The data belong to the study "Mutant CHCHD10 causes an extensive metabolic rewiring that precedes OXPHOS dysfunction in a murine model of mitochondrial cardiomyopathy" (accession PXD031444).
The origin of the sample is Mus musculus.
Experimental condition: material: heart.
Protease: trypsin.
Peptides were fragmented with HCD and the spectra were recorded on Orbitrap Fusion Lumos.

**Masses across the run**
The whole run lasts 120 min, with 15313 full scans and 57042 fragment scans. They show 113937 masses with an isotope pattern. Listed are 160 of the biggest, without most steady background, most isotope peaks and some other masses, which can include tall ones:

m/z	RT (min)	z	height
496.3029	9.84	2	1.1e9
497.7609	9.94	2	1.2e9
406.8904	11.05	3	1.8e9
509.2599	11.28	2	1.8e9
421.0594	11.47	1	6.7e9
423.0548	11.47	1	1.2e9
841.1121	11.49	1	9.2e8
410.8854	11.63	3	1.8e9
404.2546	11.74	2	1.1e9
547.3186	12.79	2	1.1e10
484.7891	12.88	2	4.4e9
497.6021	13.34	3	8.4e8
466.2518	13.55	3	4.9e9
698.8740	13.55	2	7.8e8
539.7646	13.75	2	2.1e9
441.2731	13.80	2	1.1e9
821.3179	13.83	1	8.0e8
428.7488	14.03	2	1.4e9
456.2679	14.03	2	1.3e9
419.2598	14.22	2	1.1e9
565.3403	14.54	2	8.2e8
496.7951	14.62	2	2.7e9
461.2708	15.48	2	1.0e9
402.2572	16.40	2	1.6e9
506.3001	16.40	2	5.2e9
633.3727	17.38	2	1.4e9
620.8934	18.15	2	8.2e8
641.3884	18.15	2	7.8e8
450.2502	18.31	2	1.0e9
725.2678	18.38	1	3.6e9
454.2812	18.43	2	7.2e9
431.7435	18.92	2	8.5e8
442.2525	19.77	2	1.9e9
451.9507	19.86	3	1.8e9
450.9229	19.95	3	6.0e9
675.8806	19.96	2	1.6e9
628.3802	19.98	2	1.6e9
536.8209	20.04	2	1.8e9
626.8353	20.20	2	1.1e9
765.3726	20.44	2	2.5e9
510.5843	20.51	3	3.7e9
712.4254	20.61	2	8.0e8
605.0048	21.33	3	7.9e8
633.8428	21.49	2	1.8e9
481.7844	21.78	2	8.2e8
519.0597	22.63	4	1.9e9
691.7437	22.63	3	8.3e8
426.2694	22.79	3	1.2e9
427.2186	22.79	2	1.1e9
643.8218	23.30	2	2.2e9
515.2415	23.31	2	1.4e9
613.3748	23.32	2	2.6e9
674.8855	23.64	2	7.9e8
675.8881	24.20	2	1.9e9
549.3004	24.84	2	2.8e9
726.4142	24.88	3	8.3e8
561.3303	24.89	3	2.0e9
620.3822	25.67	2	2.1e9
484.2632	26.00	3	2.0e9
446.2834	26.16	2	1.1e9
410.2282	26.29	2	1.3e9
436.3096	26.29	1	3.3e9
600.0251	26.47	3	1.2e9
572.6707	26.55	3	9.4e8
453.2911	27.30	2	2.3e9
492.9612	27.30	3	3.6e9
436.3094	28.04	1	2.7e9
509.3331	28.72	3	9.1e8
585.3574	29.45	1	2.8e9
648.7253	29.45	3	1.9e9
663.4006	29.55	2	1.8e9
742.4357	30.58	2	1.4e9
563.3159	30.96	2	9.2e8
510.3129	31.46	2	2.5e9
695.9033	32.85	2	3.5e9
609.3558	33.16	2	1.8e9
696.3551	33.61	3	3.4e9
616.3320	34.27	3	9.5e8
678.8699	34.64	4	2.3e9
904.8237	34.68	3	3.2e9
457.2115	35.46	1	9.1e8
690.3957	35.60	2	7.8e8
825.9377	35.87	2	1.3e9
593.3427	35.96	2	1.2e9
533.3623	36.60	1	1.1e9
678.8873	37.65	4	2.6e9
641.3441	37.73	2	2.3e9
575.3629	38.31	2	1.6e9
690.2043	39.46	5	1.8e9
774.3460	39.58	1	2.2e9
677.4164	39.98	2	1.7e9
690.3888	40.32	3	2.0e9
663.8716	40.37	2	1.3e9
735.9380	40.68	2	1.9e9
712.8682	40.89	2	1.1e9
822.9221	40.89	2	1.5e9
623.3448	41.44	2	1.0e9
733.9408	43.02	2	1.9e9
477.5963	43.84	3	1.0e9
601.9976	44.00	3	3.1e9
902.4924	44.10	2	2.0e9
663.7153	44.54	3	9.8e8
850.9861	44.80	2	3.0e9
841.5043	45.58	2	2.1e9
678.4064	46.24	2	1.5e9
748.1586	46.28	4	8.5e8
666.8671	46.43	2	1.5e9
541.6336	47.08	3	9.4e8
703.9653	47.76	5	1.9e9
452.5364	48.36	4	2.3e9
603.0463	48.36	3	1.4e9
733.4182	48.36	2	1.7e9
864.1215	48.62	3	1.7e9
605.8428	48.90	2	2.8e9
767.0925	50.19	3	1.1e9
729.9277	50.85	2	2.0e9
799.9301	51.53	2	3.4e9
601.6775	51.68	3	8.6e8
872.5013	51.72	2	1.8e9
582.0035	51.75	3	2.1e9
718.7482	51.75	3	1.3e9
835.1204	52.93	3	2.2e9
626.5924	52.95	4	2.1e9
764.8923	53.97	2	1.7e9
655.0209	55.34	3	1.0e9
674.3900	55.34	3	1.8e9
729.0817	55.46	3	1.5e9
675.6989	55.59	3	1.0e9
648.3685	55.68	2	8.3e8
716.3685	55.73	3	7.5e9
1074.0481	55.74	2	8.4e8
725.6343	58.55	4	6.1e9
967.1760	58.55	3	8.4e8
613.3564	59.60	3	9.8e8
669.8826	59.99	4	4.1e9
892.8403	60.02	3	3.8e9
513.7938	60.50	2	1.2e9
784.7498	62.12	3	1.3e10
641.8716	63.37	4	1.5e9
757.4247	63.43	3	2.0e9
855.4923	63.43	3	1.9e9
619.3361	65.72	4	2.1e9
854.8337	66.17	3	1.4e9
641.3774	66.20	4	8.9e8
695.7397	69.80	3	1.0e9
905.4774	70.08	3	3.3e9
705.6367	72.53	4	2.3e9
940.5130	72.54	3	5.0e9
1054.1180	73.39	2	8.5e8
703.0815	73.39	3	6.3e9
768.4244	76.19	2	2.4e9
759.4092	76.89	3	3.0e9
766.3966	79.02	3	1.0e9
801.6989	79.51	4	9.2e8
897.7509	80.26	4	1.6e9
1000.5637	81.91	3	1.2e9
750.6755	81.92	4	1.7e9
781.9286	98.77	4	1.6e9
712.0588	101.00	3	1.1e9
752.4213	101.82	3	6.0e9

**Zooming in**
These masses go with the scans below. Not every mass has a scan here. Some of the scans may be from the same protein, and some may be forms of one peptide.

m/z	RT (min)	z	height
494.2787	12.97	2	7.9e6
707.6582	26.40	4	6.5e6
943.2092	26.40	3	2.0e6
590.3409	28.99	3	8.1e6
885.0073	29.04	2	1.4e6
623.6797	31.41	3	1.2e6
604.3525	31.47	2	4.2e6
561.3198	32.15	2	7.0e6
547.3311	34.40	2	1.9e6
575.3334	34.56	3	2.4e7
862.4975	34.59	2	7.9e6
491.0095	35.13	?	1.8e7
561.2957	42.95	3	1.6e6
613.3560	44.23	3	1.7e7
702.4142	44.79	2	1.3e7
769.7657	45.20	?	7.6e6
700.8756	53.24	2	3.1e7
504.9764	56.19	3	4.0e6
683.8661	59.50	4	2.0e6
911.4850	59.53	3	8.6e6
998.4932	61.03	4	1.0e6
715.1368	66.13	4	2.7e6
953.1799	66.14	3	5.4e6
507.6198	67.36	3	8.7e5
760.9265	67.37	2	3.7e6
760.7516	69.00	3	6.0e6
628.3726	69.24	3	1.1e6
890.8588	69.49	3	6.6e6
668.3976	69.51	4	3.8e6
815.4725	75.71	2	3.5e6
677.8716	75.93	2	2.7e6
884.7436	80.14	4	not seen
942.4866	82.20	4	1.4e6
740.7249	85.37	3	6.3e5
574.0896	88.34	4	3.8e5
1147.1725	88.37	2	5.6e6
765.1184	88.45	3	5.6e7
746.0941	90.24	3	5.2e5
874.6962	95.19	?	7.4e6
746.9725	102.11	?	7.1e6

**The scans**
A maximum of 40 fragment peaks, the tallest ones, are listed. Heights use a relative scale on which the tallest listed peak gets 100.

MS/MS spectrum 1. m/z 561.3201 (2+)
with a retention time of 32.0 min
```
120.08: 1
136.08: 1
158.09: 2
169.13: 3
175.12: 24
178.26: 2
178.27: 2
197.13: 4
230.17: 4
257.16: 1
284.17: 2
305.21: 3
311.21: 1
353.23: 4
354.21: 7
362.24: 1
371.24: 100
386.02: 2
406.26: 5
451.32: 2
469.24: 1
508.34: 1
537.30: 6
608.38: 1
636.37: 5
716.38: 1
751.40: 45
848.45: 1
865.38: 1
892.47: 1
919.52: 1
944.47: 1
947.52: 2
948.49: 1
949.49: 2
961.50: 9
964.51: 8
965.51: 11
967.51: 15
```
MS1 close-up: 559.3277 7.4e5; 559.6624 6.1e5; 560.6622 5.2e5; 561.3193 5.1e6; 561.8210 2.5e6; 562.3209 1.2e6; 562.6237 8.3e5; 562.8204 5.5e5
Fragment matches:
175.12,y1 +R
371.24,y3 +PV
716.38,y6 +MVD
406.26,b1 +(tmtpro)-T
537.30,b2 +M
636.37,b3 +V
751.40,b4 +D
848.45,b5 +P
947.52,b6 +V
158.09,y1-NH3
257.16,y2-NH3
353.23,y3-H2O
354.21,y3-NH3
469.24,y4-NH3
608.38,a3
919.52,a6
169.13,int(PV-CO)
197.13,int(PV)
305.21,tag ion
Peptide candidates:
1. (tmtpro)-TMVDPVR | 99%

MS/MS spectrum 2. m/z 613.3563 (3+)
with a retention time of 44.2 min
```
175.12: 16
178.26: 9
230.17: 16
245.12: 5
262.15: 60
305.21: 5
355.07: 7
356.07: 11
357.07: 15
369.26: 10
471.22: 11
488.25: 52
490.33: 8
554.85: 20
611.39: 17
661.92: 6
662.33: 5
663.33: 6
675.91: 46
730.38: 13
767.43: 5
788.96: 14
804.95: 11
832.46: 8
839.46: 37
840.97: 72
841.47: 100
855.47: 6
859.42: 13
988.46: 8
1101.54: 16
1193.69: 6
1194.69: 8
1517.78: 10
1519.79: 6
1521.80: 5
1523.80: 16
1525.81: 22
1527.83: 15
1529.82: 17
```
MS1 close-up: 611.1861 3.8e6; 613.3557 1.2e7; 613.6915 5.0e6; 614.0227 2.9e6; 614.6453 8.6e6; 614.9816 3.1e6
Fragment matches:
175.12,y1 +R
262.15,y2 +S
488.25,y4 +PE
730.38,y6 +LE
859.42,y7 +E
988.46,y8 +E
1101.54,y9 +L
369.26,b1²⁺ +(tmtpro)-K(tmtpro)
490.33,b3²⁺ +LE
554.85,b4²⁺ +E
611.39,b5²⁺ +L
675.91,b6²⁺ +E
788.96,b8²⁺ +PE
245.12,y2-NH3
471.22,y4-NH3
305.21,tag ion
Peptide candidates:
1. (tmtpro)-K(tmtpro)LEELEPESR | 99%

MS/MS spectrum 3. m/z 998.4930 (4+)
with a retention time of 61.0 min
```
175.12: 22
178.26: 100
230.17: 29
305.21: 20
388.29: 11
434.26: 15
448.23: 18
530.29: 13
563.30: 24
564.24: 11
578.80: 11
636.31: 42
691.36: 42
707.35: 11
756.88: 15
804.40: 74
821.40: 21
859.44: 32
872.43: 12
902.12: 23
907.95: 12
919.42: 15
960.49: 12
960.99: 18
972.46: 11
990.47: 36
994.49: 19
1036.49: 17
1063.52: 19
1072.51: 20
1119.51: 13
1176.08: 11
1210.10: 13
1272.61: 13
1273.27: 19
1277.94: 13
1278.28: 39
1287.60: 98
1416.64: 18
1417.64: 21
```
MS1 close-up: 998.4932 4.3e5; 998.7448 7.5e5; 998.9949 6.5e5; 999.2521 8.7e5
Fragment matches:
175.12,y1 +R
448.23,y3 +LC(cam)
804.40,y6 +INE
919.42,y7 +D
990.47,y8 +A
1119.51,y9 +E
1287.60,y11 +PA
1416.64,y12 +E
960.49,y14²⁺ +AK(tmtpro)
434.26,b1 +(tmtpro)-E
563.30,b2 +E
691.36,b3 +Q
578.80,b7²⁺
636.31,b8²⁺ +D
707.35,b10²⁺ +AA
756.88,b11²⁺ +V
821.40,b12²⁺ +E
1036.49,b16²⁺
902.12,b19³⁺ +AK(tmtpro)E
972.46,y8-H2O
305.21,tag ion
960.99,y14²⁺ iso1
1417.64,y12 iso1
Peptide candidates:
1. (tmtpro)-EEQPPRDDAAVETAEEAK(tmtpro)EPAEADINELC(cam)R | 99%

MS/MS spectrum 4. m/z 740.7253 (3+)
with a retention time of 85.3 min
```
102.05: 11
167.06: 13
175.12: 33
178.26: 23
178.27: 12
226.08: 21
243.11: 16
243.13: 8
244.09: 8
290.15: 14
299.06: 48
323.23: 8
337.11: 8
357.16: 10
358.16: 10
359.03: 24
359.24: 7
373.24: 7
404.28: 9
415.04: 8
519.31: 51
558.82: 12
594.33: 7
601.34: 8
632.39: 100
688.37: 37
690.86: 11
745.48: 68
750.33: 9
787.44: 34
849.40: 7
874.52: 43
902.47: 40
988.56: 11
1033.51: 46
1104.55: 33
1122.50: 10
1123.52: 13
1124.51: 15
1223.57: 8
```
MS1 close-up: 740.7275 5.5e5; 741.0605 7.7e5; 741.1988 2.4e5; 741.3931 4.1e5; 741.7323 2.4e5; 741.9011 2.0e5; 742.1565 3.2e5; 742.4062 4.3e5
Fragment matches:
175.12,y1 +R
359.24,y3 +LA
601.34,y5 +NQ
688.37,y6 +S
787.44,y7 +V
902.47,y8 +D
1033.51,y9 +M
1104.55,y10 +A
404.28,b1 +(tmtpro)-V
519.31,b2 +D
632.39,b3 +I
745.48,b4 +L
874.52,b5 +E
988.56,b6 +N
226.08,int(EN-H2O)
243.11,int(NQ)
243.13,int(LE)
244.09,int(EN)
102.05,E immonium
Peptide candidates:
1. (tmtpro)-VDILENQAMDVSNQLAR | 99%

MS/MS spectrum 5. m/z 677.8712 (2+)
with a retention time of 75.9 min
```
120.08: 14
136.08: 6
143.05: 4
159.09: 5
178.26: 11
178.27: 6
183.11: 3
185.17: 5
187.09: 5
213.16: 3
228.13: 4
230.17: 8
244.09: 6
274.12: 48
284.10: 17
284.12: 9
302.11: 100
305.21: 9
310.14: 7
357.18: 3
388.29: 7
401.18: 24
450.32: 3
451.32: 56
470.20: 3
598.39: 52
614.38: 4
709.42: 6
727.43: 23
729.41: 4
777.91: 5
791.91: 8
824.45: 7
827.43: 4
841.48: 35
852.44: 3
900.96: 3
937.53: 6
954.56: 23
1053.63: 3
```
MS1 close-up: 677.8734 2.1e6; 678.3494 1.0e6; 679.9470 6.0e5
Fragment matches:
451.32,y1 +K(tmtpro)
598.39,y2 +F
727.43,y3 +E
841.48,y4 +N
954.56,y5 +L
1053.63,y6 +V
302.11,b2 +DW
401.18,b3 +V
709.42,y3-H2O
824.45,y4-NH3
937.53,y5-NH3
284.10,b2-H2O
274.12,a2
185.17,int(VL-CO)
213.16,int(VL)
228.13,int(LN)
244.09,int(NE)
357.18,int(LNE)
120.08,F immonium
159.09,W immonium
305.21,tag ion
Peptide candidates:
1. DWVLNEFK(tmtpro) | 99%

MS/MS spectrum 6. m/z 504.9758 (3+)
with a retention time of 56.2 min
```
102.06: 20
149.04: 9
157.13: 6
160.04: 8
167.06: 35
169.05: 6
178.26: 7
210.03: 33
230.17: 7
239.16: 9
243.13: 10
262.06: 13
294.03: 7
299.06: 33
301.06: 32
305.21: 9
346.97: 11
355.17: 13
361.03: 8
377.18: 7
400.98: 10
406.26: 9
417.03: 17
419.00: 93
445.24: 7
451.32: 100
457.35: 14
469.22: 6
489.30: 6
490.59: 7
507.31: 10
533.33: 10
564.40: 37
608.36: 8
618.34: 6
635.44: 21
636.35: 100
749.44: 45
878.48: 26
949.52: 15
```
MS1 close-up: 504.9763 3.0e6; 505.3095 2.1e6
Fragment matches:
451.32,y1 +K(tmtpro)
564.40,y2 +L
635.44,y3 +A
406.26,b1 +(tmtpro)-T
507.31,b2 +T
636.35,b3 +E
749.44,b4 +L
878.48,b5 +E
949.52,b6 +A
489.30,b2-H2O
618.34,b3-H2O
608.36,a3
243.13,int(EL)
102.06,E immonium
305.21,tag ion
Peptide candidates:
1. (tmtpro)-TTELEALK(tmtpro) | 99%

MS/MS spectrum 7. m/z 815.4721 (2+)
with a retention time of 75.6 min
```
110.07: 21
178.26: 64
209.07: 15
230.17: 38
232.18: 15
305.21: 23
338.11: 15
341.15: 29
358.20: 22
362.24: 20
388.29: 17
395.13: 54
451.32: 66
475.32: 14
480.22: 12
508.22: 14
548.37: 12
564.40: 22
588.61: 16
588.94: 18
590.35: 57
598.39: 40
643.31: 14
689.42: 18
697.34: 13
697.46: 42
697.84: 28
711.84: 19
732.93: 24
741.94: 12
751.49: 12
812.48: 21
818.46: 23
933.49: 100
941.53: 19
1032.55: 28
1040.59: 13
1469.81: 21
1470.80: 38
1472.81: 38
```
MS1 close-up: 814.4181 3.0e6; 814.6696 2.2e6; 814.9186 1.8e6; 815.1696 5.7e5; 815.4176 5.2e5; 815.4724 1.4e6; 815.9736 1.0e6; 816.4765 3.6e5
Fragment matches:
598.39,y2 +K(tmtpro)F
697.46,y3 +V
812.48,y4 +D
941.53,y5 +E
1040.59,y6 +V
362.24,b1 +(tmtpro)-G
475.32,b2 +L
590.35,b3 +D
689.42,b4 +V
818.46,b5 +E
933.49,b6 +D
1032.55,b7 +V
732.93,b8²⁺ +K(tmtpro)
305.21,tag ion
Peptide candidates:
1. (tmtpro)-GLDVEDVK(tmtpro)F | 99%

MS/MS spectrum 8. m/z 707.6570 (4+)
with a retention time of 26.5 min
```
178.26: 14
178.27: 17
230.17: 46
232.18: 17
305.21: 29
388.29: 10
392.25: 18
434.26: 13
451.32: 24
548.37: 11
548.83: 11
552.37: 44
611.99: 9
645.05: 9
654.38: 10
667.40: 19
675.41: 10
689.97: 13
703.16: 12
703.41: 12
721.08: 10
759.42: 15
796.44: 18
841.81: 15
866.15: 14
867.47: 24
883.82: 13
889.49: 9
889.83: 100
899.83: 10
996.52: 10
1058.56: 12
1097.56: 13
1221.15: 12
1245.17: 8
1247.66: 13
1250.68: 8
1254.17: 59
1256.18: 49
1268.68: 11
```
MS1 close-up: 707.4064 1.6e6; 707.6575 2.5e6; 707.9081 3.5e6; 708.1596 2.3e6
Fragment matches:
451.32,y1 +K(tmtpro)
552.37,y2 +T
667.40,y3 +D
796.44,y4 +E
867.47,y5 +A
996.52,y6 +E
1097.56,y7 +T
434.26,b1 +(tmtpro)-E
548.83,b4²⁺ +K(tmtpro)TE
654.38,b9³⁺
721.08,b11³⁺ +AE
759.42,b12³⁺ +D
703.16,prec-H2O⁴⁺
703.41,prec-NH3⁴⁺
305.21,tag ion
Peptide candidates:
1. (tmtpro)-EK(tmtpro)TETTK(tmtpro)TEAEDTK(tmtpro) | 99%

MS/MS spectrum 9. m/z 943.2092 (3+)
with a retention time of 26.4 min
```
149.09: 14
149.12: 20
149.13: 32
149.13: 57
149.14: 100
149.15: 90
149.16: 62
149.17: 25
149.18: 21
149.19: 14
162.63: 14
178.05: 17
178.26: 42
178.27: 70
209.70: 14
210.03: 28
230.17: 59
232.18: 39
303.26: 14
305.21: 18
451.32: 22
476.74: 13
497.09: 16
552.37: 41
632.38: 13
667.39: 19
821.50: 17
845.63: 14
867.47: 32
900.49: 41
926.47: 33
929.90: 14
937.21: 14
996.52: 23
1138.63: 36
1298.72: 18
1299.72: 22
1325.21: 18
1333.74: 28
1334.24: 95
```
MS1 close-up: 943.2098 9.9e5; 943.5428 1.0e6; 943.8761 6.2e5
Same neutral mass as scan 8, at another charge and at about the same time. The peaks in common include scan 8's y1, y2, y3, y5 and y6.
Fragment matches:
451.32,y1 +K(tmtpro)
552.37,y2 +T
667.39,y3 +D
867.47,y5 +AE
996.52,y6 +E
1138.63,b12²⁺
937.21,prec-H2O³⁺
305.21,tag ion
Peptide candidates:
1. (tmtpro)-EK(tmtpro)TETTK(tmtpro)TEAEDTK(tmtpro) | 90%

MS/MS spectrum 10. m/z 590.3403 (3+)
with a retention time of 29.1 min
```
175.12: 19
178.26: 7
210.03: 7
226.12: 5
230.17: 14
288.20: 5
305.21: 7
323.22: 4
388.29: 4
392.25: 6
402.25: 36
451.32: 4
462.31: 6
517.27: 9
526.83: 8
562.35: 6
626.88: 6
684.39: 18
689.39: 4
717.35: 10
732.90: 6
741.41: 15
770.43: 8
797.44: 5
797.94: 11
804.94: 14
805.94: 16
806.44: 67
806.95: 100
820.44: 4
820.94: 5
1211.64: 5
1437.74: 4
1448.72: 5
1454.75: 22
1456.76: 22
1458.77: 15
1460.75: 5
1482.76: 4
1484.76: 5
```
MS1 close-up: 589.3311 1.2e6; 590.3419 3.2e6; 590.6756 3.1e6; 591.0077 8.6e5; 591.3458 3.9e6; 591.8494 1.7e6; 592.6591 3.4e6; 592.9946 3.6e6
Fragment matches:
175.12,y1 +R
288.20,y2 +I
402.25,y3 +N
517.27,y4 +D
717.35,y6 +AE
689.39,y9²⁺ +VK(tmtpro)E
392.25,b1 +(tmtpro)-S
462.31,b3²⁺ +VK(tmtpro)
526.83,b4²⁺ +E
562.35,b5²⁺ +A
626.88,b6²⁺ +E
684.39,b7²⁺ +D
741.41,b8²⁺ +N
305.21,tag ion
Peptide candidates:
1. (tmtpro)-SVK(tmtpro)EAEDNIR | 99%

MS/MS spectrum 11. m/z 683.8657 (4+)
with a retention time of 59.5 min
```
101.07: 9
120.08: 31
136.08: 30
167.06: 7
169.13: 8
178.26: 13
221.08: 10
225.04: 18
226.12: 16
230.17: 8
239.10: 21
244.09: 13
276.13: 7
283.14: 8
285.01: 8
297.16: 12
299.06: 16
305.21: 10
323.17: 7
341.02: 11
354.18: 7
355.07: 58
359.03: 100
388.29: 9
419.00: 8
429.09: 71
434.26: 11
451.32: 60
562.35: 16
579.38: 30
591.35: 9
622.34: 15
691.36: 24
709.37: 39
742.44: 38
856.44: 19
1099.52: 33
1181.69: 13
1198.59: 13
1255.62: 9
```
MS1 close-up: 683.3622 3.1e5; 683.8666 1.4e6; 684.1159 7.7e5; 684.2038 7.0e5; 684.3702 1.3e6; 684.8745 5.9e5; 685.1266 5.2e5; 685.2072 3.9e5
Fragment matches:
451.32,y1 +K(tmtpro)
579.38,y2 +Q
742.44,y3 +Y
1181.69,y8
591.35,y8²⁺
434.26,b1 +(tmtpro)-E
622.34,b3 +ST
709.37,b4 +S
856.44,b5 +F
1099.52,b7 +QD
1198.59,b8 +V
1255.62,b9 +G
562.35,y2-NH3
691.36,b4-H2O
226.12,int(PQ)
244.09,int(QD)
276.13,int(FQ)
283.14,int(GPQ)
297.16,int(PQA)
354.18,int(GPQA)
101.07,Q immonium
120.08,F immonium
136.08,Y immonium
305.21,tag ion
Peptide candidates:
1. (tmtpro)-ESTSFQDVGPQAPVGSVYQK(tmtpro) | 99%

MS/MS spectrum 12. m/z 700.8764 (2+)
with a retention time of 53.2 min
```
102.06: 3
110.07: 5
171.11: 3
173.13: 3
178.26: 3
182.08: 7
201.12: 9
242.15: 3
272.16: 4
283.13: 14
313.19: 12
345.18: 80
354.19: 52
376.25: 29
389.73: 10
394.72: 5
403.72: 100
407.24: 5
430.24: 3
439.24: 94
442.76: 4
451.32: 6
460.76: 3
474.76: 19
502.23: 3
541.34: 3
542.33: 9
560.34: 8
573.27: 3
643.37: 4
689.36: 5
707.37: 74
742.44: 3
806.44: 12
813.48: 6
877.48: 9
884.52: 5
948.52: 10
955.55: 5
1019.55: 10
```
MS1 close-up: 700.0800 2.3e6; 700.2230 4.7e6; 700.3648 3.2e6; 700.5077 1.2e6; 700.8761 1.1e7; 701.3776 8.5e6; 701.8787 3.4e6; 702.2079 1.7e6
Fragment matches:
182.08,y1 +Y
283.13,y2 +T
376.25,b1 +(tmtpro)-A
560.34,b3 +PS
707.37,b4 +M(ox)
806.44,b5 +V
877.48,b6 +A
948.52,b7 +A
1019.55,b8 +A
542.33,b3-H2O
643.37,b4-CH4SO
689.36,b4-H2O
742.44,b5-CH4SO
813.48,b6-CH4SO
884.52,b7-CH4SO
955.55,b8-CH4SO
242.15,int(VAA)
272.16,int(AVT)
313.19,int(VAAA)
502.23,int(PSM(ox)VA)
573.27,int(PSM(ox)VAA)
Peptide candidates:
1. (tmtpro)-APSM(ox)VAAAVTY | 99%

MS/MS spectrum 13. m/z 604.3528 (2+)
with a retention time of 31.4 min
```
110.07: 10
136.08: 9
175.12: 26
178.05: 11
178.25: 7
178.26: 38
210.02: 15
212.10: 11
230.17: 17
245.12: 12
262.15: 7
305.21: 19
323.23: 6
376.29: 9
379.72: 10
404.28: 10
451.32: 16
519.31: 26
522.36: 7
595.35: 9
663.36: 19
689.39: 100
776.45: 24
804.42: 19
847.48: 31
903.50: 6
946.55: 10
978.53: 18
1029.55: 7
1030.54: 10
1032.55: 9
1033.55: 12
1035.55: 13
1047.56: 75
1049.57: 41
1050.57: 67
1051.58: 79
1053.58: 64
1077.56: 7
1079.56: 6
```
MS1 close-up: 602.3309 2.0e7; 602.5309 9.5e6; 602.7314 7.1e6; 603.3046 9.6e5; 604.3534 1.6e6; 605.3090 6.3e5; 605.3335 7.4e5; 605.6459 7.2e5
Fragment matches:
175.12,y1 +R
262.15,y2 +S
689.39,y7
804.42,y8 +N(deam)
404.28,b1 +(tmtpro)-V
519.31,b2 +N(deam)
663.36,b4 +GS
776.45,b5 +L
847.48,b6 +A
946.55,b7 +V
245.12,y2-NH3
376.29,a1
595.35,prec-H2O²⁺
305.21,tag ion
Peptide candidates:
1. (tmtpro)-VN(deam)GSLAVSR | 99%

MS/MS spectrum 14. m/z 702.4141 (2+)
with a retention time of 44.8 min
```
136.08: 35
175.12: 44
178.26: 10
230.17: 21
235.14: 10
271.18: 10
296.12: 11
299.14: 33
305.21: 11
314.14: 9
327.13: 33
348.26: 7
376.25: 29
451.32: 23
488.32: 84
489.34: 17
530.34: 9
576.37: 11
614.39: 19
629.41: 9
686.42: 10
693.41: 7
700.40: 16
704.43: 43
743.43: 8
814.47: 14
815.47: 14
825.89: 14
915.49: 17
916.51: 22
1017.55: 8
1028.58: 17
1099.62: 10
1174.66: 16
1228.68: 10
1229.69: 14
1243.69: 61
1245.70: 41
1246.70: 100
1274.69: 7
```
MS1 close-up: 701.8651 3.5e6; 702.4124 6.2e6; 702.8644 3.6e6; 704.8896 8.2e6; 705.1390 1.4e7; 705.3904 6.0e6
Fragment matches:
175.12,y1 +R
488.32,y4 +TVL
700.40,y6 +PD
915.49,y8 +SQ
1028.58,y9 +L
376.25,b1 +(tmtpro)-A
489.34,b2 +L
576.37,b3 +S
704.43,b4 +Q
916.51,b6 +PD
1017.55,b7 +T
271.18,y2-NH3
686.42,b4-H2O
348.26,a1
693.41,prec-H2O²⁺
296.12,int(PDT-H2O)
314.14,int(PDT)
305.21,tag ion
Peptide candidates:
1. (tmtpro)-ALSQPDTVLR | 99%

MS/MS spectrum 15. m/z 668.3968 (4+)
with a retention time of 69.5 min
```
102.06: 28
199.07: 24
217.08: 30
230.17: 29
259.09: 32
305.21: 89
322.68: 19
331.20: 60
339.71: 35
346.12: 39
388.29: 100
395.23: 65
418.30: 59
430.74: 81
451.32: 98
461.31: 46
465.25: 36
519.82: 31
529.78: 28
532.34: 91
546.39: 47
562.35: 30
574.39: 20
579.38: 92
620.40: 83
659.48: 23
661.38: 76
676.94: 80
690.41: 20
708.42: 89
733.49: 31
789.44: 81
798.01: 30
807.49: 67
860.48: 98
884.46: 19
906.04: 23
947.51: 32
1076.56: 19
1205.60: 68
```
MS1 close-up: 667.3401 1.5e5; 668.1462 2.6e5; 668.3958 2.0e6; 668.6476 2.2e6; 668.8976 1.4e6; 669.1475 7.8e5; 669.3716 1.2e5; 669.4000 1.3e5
Fragment matches:
451.32,y1 +K(tmtpro)
579.38,y2 +Q
708.42,y3 +E
807.49,y4 +V
620.40,y5²⁺ +K(tmtpro)
676.94,y6²⁺ +L
733.49,y7²⁺ +I
798.01,y8²⁺ +E
906.04,y10²⁺ +SE
418.30,b1 +(tmtpro)-L
532.34,b2 +N
661.38,b3 +E
789.44,b4 +Q
860.48,b5 +A
947.51,b6 +S
1076.56,b7 +E
1205.60,b8 +E
562.35,y2-NH3
690.41,y3-H2O
199.07,int(SE-H2O)
217.08,int(SE)
259.09,int(EE)
346.12,int(SEE)
546.39,int(LK(tmtpro))
659.48,int(ILK(tmtpro))
102.06,E immonium
305.21,tag ion
Peptide candidates:
1. (tmtpro)-LNEQASEEILK(tmtpro)VEQK(tmtpro) | 99%

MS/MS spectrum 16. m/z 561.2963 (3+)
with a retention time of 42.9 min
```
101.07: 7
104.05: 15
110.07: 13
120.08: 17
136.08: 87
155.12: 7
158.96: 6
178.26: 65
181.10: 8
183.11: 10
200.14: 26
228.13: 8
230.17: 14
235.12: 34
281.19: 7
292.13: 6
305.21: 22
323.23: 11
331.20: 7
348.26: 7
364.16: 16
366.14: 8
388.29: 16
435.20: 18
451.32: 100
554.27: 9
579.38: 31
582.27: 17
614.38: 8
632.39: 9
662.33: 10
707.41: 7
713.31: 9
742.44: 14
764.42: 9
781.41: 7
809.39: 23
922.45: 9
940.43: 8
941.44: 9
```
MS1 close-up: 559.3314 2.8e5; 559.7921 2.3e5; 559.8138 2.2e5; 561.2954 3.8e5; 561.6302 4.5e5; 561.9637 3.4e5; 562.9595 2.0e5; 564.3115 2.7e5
Fragment matches:
451.32,y1 +K(tmtpro)
579.38,y2 +Q
742.44,y3 +Y
228.13,b2 +NI
662.33,b6
809.39,b7 +F
940.43,b8 +M
200.14,a2
235.12,int(PH)
292.13,int(YQ)
364.16,int(PHE)
435.20,int(PHEA)
582.27,int(PHEAF)
713.31,int(PHEAFM)
101.07,Q immonium
104.05,M immonium
110.07,H immonium
120.08,F immonium
136.08,Y immonium
305.21,tag ion
941.44,b8 iso1
Peptide candidates:
1. NIPHEAFMYQK(tmtpro) | 99%

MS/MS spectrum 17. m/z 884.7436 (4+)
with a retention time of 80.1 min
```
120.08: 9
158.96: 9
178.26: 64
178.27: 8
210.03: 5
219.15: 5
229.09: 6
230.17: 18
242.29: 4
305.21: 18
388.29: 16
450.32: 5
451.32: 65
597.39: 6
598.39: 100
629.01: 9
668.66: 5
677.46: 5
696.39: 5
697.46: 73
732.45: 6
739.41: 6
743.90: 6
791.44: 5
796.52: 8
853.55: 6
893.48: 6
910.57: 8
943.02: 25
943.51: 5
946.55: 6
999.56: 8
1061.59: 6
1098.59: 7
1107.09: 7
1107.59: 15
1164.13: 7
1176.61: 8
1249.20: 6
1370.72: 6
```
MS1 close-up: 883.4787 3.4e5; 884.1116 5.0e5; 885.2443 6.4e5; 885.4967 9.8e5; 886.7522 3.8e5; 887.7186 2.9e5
Fragment matches:
451.32,y1 +K(tmtpro)
598.39,y2 +F
697.46,y3 +V
796.52,y4 +V
853.55,y5 +G
910.57,y6 +G
946.55,b6
1061.59,b7 +D
1176.61,b8 +D
943.02,b11²⁺ +FEK(tmtpro)
629.01,b11³⁺
999.56,b12²⁺ +I
1107.59,b14²⁺ +SE
1164.13,b15²⁺ +L
1370.72,b21²⁺
1098.59,b14-H2O²⁺
229.09,int(GNG)
732.45,int(GELK(tmtpro))
120.08,F immonium
305.21,tag ion
Peptide candidates:
1. VGELK(tmtpro)DDDFEK(tmtpro)ISELGAGNGGVVFK(tmtpro) | 99%

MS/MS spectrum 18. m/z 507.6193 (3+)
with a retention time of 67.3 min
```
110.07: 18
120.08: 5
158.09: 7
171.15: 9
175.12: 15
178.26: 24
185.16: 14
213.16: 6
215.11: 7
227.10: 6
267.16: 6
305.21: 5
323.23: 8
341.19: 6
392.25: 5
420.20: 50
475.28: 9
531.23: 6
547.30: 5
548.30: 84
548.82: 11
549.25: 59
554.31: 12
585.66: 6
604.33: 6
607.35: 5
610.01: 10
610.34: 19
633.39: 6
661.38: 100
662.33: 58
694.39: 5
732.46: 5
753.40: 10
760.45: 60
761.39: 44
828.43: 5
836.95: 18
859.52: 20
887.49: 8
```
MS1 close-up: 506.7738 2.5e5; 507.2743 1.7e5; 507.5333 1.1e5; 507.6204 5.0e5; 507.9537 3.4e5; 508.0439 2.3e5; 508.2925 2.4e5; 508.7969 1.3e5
Fragment matches:
175.12,y1 +R
420.20,y4 +GMG
549.25,y5 +E
662.33,y6 +I
761.39,y7 +V
548.30,b3 +(tmtpro)-GAD
661.38,b4 +L
760.45,b5 +V
859.52,b6 +V
158.09,y1-NH3
215.11,y2-NH3
531.23,y5-H2O
633.39,a4
732.46,a5
185.16,int(LV-CO)
213.16,int(LV)
305.21,tag ion
Peptide candidates:
1. (tmtpro)-GADLVVIEGMGR | 99%

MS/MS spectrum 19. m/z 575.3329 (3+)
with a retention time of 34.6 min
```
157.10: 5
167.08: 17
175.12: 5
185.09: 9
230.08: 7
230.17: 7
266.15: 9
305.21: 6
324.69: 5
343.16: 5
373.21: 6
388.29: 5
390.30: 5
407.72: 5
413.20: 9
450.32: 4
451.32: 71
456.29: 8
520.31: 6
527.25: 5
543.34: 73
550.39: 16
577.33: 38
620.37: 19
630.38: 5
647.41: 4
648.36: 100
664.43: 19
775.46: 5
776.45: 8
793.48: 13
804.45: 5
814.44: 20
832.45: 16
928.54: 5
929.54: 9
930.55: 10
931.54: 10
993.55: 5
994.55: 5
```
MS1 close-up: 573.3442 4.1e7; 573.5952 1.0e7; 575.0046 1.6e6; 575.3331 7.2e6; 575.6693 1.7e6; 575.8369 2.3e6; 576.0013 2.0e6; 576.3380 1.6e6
Fragment matches:
451.32,y1 +K(tmtpro)
550.39,y2 +V
664.43,y3 +N
793.48,y4 +E
520.31,b3 +(tmtpro)-GSA
577.33,b4 +G
648.36,b5 +A
832.45,b7 +PS
647.41,y3-NH3
775.46,y4-H2O
776.45,y4-NH3
814.44,b7-H2O
620.37,a5
804.45,a7
157.10,int(PS-CO)
167.08,int(PS-H2O)
185.09,int(PS)
343.16,int(VEN)
413.20,int(PSVE)
527.25,int(PSVEN)
305.21,tag ion
Peptide candidates:
1. (tmtpro)-GSAGAPSVENVK(tmtpro) | 99%

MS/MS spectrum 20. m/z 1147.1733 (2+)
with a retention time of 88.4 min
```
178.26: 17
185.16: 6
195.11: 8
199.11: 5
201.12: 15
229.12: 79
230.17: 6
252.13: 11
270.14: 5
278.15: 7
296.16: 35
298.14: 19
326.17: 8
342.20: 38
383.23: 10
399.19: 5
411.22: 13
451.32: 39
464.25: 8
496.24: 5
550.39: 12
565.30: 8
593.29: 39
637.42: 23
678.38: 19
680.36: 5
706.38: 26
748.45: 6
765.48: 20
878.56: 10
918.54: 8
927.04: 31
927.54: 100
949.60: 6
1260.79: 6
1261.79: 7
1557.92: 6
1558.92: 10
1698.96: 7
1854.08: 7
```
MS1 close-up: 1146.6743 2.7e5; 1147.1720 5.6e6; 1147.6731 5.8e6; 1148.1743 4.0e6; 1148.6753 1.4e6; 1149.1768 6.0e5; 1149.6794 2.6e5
Fragment matches:
451.32,y1 +K(tmtpro)
550.39,y2 +V
637.42,y3 +S
765.48,y4 +Q
878.56,y5 +I
949.60,y6 +A
1260.79,y9 +IPT
1557.92,y12 +PAE
927.04,y15²⁺ +PPT
229.12,b2 +VE
342.20,b3 +L
748.45,y4-NH3
201.12,a2
195.11,int(PP)
199.11,int(PT)
252.13,int(TPA-H2O)
270.14,int(TPA)
278.15,int(PPT-H2O)
296.16,int(PPT)
298.14,int(PAE)
383.23,int(IPTA)
399.19,int(TPAE)
411.22,int(PAEI)
464.25,int(PPTPA)
496.24,int(PTPAE)
593.29,int(PPTPAE)
1261.79,y9 iso1
1558.92,y12 iso1
Peptide candidates:
1. VELVPPTPAEIPTAIQSVK(tmtpro) | 99%

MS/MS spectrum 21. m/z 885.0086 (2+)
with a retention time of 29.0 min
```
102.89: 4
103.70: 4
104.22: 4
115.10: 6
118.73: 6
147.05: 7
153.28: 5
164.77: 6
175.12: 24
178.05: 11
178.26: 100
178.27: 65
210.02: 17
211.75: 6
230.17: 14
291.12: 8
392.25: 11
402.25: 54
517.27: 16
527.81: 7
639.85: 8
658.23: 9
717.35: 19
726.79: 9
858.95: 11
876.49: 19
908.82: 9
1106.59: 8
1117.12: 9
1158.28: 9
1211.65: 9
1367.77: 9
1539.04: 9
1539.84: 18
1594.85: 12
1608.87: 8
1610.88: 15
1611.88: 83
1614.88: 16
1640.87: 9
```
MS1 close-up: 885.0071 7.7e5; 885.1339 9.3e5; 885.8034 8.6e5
Same neutral mass as scan 10, at another charge and at about the same time. Recurring here: scan 10's b1, y1, y3, y4 and y6.
Fragment matches:
175.12,y1 +R
402.25,y3 +NI
517.27,y4 +D
717.35,y6 +AE
639.85,y8²⁺ +K(tmtpro)E
392.25,b1 +(tmtpro)-S
1367.77,b7
876.49,prec-NH3²⁺
Peptide candidates:
1. (tmtpro)-SVK(tmtpro)EAEDNIR | 99%

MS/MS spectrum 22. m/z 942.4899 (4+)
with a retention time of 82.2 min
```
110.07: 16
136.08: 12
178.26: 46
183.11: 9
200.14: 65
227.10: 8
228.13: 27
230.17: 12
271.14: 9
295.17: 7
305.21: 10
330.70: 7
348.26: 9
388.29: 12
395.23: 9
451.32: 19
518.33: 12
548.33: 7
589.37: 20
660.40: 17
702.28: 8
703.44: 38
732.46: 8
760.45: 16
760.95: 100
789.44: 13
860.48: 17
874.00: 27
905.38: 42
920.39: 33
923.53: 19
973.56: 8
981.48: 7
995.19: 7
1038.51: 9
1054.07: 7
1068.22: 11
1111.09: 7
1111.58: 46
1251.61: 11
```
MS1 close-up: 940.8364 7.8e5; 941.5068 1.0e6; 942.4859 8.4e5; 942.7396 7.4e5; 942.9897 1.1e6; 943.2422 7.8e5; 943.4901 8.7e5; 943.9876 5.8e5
Fragment matches:
295.17,y2 +IY
518.33,b3 +(tmtpro)-GGV
589.37,b4 +A
660.40,b5 +A
789.44,b6 +E
860.48,b7 +A
973.56,b8 +L
703.44,b9²⁺ +K(tmtpro)
760.95,b10²⁺ +D
874.00,b12²⁺ +PE
923.53,b13²⁺ +V
1054.07,b15²⁺ +C(cam)T
1111.58,b16²⁺ +D
1068.22,b25³⁺
200.14,int(NI-CO)
227.10,int(PE)
228.13,int(NI)
271.14,int(GVN)
548.33,int(K(tmtpro)D)
702.28,int(PEVC(cam)TD)
732.46,int(ALK(tmtpro)D)
110.07,H immonium
136.08,Y immonium
305.21,tag ion
Peptide candidates:
1. (tmtpro)-GGVAAEALK(tmtpro)DPEVC(cam)TDPTQLTTHAMGVNIY | 90%

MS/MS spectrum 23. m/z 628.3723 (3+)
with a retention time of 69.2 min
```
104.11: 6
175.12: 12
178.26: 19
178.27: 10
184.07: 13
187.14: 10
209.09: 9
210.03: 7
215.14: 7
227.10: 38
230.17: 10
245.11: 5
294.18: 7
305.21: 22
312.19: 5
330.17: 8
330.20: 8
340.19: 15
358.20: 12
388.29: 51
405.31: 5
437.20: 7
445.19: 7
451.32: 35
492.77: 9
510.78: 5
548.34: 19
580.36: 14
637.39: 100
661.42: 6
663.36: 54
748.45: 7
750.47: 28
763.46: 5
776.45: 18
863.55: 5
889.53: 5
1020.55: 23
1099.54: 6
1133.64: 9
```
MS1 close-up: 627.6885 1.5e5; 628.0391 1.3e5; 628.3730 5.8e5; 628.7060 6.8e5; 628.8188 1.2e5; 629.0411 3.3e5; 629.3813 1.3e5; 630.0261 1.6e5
Fragment matches:
451.32,y1 +K(tmtpro)
580.36,y2 +E
637.39,y3 +G
750.47,y4 +L
863.55,y5 +L
763.46,y8²⁺ +DDK(tmtpro)
245.11,b2 +(ac)-TT
358.20,b3 +L
1020.55,b6 +DDK(tmtpro)
510.78,b6²⁺
1133.64,b7 +L
227.10,b2-H2O
340.19,b3-H2O
330.20,a3
187.14,int(TL-CO)
215.14,int(TL)
330.17,int(TLD)
445.19,int(TLDD)
548.34,int(DK(tmtpro))
661.42,int(DK(tmtpro)L)
663.36,int(DDK(tmtpro))
776.45,int(LDDK(tmtpro))
305.21,tag ion
Peptide candidates:
1. (ac)-TTLDDK(tmtpro)LLGEK(tmtpro) | 99%

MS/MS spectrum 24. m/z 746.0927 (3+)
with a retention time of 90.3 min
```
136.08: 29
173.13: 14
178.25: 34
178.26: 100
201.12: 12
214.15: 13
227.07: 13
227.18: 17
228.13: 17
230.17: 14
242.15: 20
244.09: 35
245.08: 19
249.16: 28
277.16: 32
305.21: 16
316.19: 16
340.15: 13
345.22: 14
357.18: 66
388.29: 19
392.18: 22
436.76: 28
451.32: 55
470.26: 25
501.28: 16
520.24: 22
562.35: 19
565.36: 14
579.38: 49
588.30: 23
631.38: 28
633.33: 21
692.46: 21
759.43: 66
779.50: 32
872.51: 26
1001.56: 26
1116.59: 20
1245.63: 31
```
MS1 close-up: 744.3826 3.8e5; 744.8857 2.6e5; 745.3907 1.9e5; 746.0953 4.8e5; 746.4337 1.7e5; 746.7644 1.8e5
Fragment matches: no assignments
Peptide candidates: no reliable match

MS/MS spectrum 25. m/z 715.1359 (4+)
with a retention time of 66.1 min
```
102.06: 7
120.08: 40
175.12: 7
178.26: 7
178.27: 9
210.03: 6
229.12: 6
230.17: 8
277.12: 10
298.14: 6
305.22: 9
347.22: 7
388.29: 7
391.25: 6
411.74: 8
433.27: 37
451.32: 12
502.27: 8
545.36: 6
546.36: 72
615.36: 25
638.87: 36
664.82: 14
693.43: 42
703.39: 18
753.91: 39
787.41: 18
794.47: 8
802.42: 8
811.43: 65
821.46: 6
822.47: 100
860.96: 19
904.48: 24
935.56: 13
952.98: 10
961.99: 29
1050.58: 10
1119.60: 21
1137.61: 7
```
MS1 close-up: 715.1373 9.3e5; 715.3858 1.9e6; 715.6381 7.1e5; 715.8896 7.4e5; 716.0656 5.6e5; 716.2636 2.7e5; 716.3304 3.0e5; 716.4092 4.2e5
Fragment matches:
175.12,y1 +R
502.27,y4 +QQA
615.36,y5 +I
787.41,y7 +GD
638.87,y9²⁺ +GK(tmtpro)
703.39,y10²⁺ +E
753.91,y11²⁺ +T
811.43,y12²⁺ +D
860.96,y13²⁺ +V
904.48,y14²⁺ +S
961.99,y15²⁺ +D
433.27,b1 +(tmtpro)-Q
546.36,b2 +L
693.43,b3 +F
822.47,b4 +E
935.56,b5 +I
1050.58,b6 +D
1137.61,b7 +S
802.42,y12-H2O²⁺
952.98,y15-H2O²⁺
1119.60,b7-H2O
794.47,a4
229.12,int(ID)
277.12,int(FE)
102.06,E immonium
120.08,F immonium
305.22,tag ion
Peptide candidates:
1. (tmtpro)-QLFEIDSVDTEGK(tmtpro)GDIQQAR | 99%

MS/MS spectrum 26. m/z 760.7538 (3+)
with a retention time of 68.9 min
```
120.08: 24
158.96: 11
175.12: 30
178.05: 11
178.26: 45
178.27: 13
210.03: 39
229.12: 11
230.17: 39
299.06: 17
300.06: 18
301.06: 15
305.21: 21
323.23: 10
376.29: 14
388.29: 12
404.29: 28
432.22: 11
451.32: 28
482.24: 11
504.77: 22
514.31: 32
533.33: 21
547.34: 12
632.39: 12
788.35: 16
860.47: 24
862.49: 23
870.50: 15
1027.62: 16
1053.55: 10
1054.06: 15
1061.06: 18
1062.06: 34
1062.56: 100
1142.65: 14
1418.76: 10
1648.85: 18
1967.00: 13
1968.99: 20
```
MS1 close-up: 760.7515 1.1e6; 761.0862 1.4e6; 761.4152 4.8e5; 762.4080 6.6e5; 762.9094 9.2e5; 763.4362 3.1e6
Fragment matches:
175.12,y1 +R
482.24,y4 +SGY
1027.62,y6 +IK(tmtpro)
514.31,y6²⁺
1142.65,y7 +D
1418.76,y9 +FE
1648.85,y11 +TE
404.29,b1 +(tmtpro)-V
533.33,b2 +E
632.39,b3 +V
862.49,b5 +TE
376.29,a1
120.08,F immonium
305.21,tag ion
Peptide candidates:
1. (tmtpro)-VEVTEFEDIK(tmtpro)SGYR | 99%

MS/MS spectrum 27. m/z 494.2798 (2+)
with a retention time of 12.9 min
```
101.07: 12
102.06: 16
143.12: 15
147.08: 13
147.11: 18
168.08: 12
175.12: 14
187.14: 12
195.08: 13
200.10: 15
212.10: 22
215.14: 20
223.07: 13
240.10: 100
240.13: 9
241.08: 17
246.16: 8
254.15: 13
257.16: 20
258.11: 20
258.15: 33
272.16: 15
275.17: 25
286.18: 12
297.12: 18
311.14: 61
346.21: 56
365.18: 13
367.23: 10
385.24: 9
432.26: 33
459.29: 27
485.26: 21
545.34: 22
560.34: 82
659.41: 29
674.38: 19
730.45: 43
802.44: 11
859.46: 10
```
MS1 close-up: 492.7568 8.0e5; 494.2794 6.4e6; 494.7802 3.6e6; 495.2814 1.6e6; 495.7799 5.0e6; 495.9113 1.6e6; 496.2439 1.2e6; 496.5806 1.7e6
Fragment matches: no assignments
Peptide candidates: unassigned

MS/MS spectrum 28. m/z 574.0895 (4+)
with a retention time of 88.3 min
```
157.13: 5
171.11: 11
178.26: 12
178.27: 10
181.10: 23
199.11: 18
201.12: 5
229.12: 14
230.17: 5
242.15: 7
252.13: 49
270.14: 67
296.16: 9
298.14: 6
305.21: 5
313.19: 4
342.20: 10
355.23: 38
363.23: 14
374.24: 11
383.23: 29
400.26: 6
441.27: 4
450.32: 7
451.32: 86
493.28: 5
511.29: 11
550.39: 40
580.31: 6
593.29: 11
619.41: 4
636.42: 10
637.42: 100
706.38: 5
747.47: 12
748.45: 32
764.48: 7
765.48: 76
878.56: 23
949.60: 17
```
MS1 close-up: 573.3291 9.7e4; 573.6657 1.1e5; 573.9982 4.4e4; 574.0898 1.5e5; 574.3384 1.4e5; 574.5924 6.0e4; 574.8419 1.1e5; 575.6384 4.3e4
Same neutral mass as scan 20, in a different charge state and at about the same time. Recurring here: scan 20's b2, b3, y1, y2, y3, y4, y5 and y6.
Fragment matches:
451.32,y1 +K(tmtpro)
550.39,y2 +V
637.42,y3 +S
765.48,y4 +Q
878.56,y5 +I
949.60,y6 +A
229.12,b2 +VE
342.20,b3 +L
441.27,b4 +V
619.41,y3-H2O
747.47,y4-H2O
748.45,y4-NH3
374.24,y4-H2O²⁺
201.12,a2
171.11,int(PT-CO)
181.10,int(PT-H2O)
199.11,int(PT)
242.15,int(IQ)
252.13,int(TPA-H2O)
270.14,int(TPA)
296.16,int(PPT)
298.14,int(PAE)
313.19,int(AIQ)
383.23,int(IPTA)
511.29,int(PTAIQ)
593.29,int(PPTPAE)
305.21,tag ion
Peptide candidates:
1. VELVPPTPAEIPTAIQSVK(tmtpro) | 99%

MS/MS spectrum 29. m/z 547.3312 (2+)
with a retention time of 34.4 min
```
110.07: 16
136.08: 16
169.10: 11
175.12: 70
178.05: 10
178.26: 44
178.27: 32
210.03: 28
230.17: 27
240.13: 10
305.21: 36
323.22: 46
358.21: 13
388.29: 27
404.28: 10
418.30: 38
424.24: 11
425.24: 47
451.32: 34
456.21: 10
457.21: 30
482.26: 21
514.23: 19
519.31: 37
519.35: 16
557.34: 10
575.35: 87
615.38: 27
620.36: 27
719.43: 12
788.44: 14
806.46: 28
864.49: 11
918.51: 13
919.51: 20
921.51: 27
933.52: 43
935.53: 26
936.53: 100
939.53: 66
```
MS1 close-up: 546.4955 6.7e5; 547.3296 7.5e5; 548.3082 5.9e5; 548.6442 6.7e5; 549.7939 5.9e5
Fragment matches:
175.12,y1 +R
575.35,y5
404.28,b1 +(tmtpro)-V
519.31,b2 +D
620.36,b3 +T
719.43,b4 +V
806.46,b5 +S
358.21,y3-NH3
557.34,y5-H2O
788.44,b5-H2O
305.21,tag ion
Peptide candidates:
1. (tmtpro)-VDTVSIR | 98%

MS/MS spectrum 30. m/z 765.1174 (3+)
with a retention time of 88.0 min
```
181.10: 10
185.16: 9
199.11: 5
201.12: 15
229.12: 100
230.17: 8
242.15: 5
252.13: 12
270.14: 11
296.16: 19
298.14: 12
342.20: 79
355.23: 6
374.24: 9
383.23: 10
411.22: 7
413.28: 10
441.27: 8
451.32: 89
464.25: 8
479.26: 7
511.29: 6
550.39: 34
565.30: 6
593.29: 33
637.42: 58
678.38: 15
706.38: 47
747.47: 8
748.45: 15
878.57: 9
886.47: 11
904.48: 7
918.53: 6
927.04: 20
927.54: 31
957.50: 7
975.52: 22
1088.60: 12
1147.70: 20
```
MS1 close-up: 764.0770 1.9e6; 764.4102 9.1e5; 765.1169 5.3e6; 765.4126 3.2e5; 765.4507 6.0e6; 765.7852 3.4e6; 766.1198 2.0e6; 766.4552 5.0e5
Same neutral mass as scan 28, at another charge and at about the same time. Recurring here: that scan's b2, b3, b4, y1, y2, y3 and y5.
Fragment matches:
451.32,y1 +K(tmtpro)
550.39,y2 +V
637.42,y3 +S
878.57,y5 +IQ
1147.70,y8 +PTA
927.04,y15²⁺
229.12,b2 +VE
342.20,b3 +L
441.27,b4 +V
747.47,y4-H2O
748.45,y4-NH3
374.24,y4-H2O²⁺
918.53,y15-NH3²⁺
201.12,a2
413.28,a4
181.10,int(PT-H2O)
199.11,int(PT)
242.15,int(IQ)
252.13,int(TPA-H2O)
270.14,int(TPA)
296.16,int(PPT)
298.14,int(PAE)
383.23,int(IPTA)
411.22,int(PAEI)
464.25,int(PPTPA)
511.29,int(PTAIQ)
593.29,int(PPTPAE)
927.54,y15²⁺ iso1
Peptide candidates:
1. VELVPPTPAEIPTAIQSVK(tmtpro) | 90%

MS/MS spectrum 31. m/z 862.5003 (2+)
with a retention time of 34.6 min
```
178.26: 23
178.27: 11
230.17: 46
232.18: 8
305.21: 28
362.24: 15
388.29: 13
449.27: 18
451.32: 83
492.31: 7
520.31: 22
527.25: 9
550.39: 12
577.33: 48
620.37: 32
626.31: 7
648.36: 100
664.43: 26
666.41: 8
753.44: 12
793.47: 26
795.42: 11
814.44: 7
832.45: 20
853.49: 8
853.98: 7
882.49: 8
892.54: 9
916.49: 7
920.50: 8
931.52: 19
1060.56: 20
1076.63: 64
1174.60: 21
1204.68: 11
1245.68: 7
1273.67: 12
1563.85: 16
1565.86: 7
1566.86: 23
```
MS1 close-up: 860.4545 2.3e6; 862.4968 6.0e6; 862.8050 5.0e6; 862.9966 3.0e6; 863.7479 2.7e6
The same neutral mass as scan 19, in a different charge state and at about the same time. Shared peaks include that scan's b3, b4, b5, b7, y1, y2, y3 and y4.
Fragment matches:
451.32,y1 +K(tmtpro)
550.39,y2 +V
664.43,y3 +N
793.47,y4 +E
892.54,y5 +V
1076.63,y7 +PS
1204.68,y9 +GA
362.24,b1 +(tmtpro)-G
449.27,b2 +S
520.31,b3 +A
577.33,b4 +G
648.36,b5 +A
832.45,b7 +PS
931.52,b8 +V
1060.56,b9 +E
1174.60,b10 +N
1273.67,b11 +V
814.44,b7-H2O
492.31,a3
620.37,a5
1245.68,a11
853.49,prec-H2O²⁺
853.98,prec-NH3²⁺
527.25,int(PSVEN)
626.31,int(PSVENV)
305.21,tag ion
Peptide candidates:
1. (tmtpro)-GSAGAPSVENVK(tmtpro) | 99%

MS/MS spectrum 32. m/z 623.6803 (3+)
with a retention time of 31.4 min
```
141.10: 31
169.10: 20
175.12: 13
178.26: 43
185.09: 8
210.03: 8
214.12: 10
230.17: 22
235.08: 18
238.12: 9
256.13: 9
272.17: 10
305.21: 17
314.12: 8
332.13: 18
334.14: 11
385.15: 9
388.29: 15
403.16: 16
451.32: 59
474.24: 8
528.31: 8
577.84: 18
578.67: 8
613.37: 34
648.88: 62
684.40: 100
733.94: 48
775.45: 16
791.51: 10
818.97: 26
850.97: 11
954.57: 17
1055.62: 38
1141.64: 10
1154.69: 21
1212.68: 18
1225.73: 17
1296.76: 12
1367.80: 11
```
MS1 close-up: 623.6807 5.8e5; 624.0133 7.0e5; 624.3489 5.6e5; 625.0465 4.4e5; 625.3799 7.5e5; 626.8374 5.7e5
Fragment matches:
175.12,y1 +R
272.17,y2 +P
791.51,y4 +SK(tmtpro)
954.57,y5 +Y
1055.62,y6 +T
528.31,y6²⁺
1154.69,y7 +V
577.84,y7²⁺
1225.73,y8 +A
613.37,y8²⁺
1296.76,y9 +A
648.88,y9²⁺
1367.80,y10 +A
684.40,y10²⁺
733.94,y11²⁺ +V
850.97,y13²⁺ +SM(ox)
169.10,b2 +AP
256.13,b3 +S
403.16,b4 +M(ox)
818.97,y13-CH4SO²⁺
238.12,b3-H2O
385.15,b4-H2O
141.10,a2
185.09,int(PS)
214.12,int(AAA)
235.08,int(SM(ox))
314.12,int(PSM(ox)-H2O)
332.13,int(PSM(ox))
334.14,int(SM(ox)V)
305.21,tag ion
Peptide candidates:
1. APSM(ox)VAAAVTYSK(tmtpro)PR | 99%

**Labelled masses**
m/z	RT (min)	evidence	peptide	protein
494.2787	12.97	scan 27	unlabelled	-
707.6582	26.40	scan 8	(tmtpro)-EK(tmtpro)TETTK(tmtpro)TEAEDTK(tmtpro)	Nefh
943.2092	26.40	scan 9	(tmtpro)-EK(tmtpro)TETTK(tmtpro)TEAEDTK(tmtpro)	Nefh
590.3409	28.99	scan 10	(tmtpro)-SVK(tmtpro)EAEDNIR	Pfdn1
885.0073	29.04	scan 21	(tmtpro)-SVK(tmtpro)EAEDNIR	Pfdn1
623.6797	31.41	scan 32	APSM(ox)VAAAVTYSK(tmtpro)PR	Atp5mg
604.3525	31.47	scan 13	(tmtpro)-VN(deam)GSLAVSR	Ppm1a (or a close relative)
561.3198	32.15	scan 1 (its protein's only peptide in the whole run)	(tmtpro)-TMVDPVR	Surf1 (rests on one peptide)
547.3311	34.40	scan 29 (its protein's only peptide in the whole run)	(tmtpro)-VDTVSIR	Ngly1 (rests on one peptide)
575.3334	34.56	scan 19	(tmtpro)-GSAGAPSVENVK(tmtpro)	Ppm1a
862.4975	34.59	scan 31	(tmtpro)-GSAGAPSVENVK(tmtpro)	Ppm1a
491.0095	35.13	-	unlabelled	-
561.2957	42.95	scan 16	NIPHEAFMYQK(tmtpro)	Pank4
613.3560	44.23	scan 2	(tmtpro)-K(tmtpro)LEELEPESR	Mrpl54
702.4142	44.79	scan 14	(tmtpro)-ALSQPDTVLR	Rnh1
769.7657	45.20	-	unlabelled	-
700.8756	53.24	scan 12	(tmtpro)-APSM(ox)VAAAVTY	Atp5mg
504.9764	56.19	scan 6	(tmtpro)-TTELEALK(tmtpro)	Nefh
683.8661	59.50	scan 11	(tmtpro)-ESTSFQDVGPQAPVGSVYQK(tmtpro)	Dbnl
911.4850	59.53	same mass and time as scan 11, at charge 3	(tmtpro)-ESTSFQDVGPQAPVGSVYQK(tmtpro)	Dbnl
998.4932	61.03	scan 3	(tmtpro)-EEQPPRDDAAVETAEEAK(tmtpro)EPAEADINELC(cam)R	Bloc1s2
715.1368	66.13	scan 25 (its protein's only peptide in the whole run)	(tmtpro)-QLFEIDSVDTEGK(tmtpro)GDIQQAR	Bag5 (rests on one peptide)
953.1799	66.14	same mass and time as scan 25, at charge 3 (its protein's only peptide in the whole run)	(tmtpro)-QLFEIDSVDTEGK(tmtpro)GDIQQAR	Bag5 (rests on one peptide)
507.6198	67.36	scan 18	(tmtpro)-GADLVVIEGMGR	Pank4
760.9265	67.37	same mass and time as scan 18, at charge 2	(tmtpro)-GADLVVIEGMGR	Pank4
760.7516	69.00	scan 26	(tmtpro)-VEVTEFEDIK(tmtpro)SGYR	Set
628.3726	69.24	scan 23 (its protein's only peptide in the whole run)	(ac)-TTLDDK(tmtpro)LLGEK(tmtpro)	Pdcl (rests on one peptide)
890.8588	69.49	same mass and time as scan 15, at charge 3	(tmtpro)-LNEQASEEILK(tmtpro)VEQK(tmtpro)	Set
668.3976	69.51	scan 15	(tmtpro)-LNEQASEEILK(tmtpro)VEQK(tmtpro)	Set
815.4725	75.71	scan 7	(tmtpro)-GLDVEDVK(tmtpro)F	Ddx5 (or a close relative)
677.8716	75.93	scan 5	DWVLNEFK(tmtpro)	Ddx5
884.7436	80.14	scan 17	VGELK(tmtpro)DDDFEK(tmtpro)ISELGAGNGGVVFK(tmtpro)	Map2k1
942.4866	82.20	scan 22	(tmtpro)-GGVAAEALK(tmtpro)DPEVC(cam)TDPTQLTTHAMGVNIY	Mrpl54
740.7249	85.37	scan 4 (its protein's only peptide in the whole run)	(tmtpro)-VDILENQAMDVSNQLAR	Gstm4 (rests on one peptide)
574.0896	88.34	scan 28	VELVPPTPAEIPTAIQSVK(tmtpro)	Atp5mg
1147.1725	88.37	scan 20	VELVPPTPAEIPTAIQSVK(tmtpro)	Atp5mg
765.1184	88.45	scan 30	VELVPPTPAEIPTAIQSVK(tmtpro)	Atp5mg
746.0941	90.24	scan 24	unlabelled	-
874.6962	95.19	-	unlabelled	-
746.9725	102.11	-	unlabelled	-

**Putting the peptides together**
- Scans 2 and 22: 2 peptides of Large ribosomal subunit protein mL54 (Mrpl54, Q9CPW3). These scans cover residues 46-75 and 103-112 of its 135 residues.
- Scans 5 and 7: 2 peptides of Probable ATP-dependent RNA helicase DDX5 (Ddx5, Q61656). These scans cover residues 381-388 and 404-412 of its 614 residues. 1 of the peptides could also come from a close relative.
- Scans 6, 8 and 9: 2 peptides of Neurofilament heavy polypeptide (Nefh, P19246). These scans cover residues 327-334 and 983-996 of its 1090 residues.
- Scans 12, 20, 28, 30 and 32: 3 peptides of ATP synthase F(0) complex subunit g, mitochondrial (Atp5mg, Q9CPQ8). These scans cover residues 12-26 and 36-54 of its 103 residues.
- Scans 13, 19 and 31: 2 peptides of Protein phosphatase 1A (Ppm1a, P49443). These scans cover residues 87-98 and 187-195 of its 382 residues. 1 of the peptides could also come from a close relative.
- Scans 15 and 26: 2 peptides of Protein SET (Set, Q9EQU5). These scans cover residues 57-71 and 122-135 of its 289 residues.
- Scans 16 and 18: 2 peptides of 4'-phosphopantetheine phosphatase (Pank4, Q80YV4). These scans cover residues 161-171 and 764-775 of its 820 residues.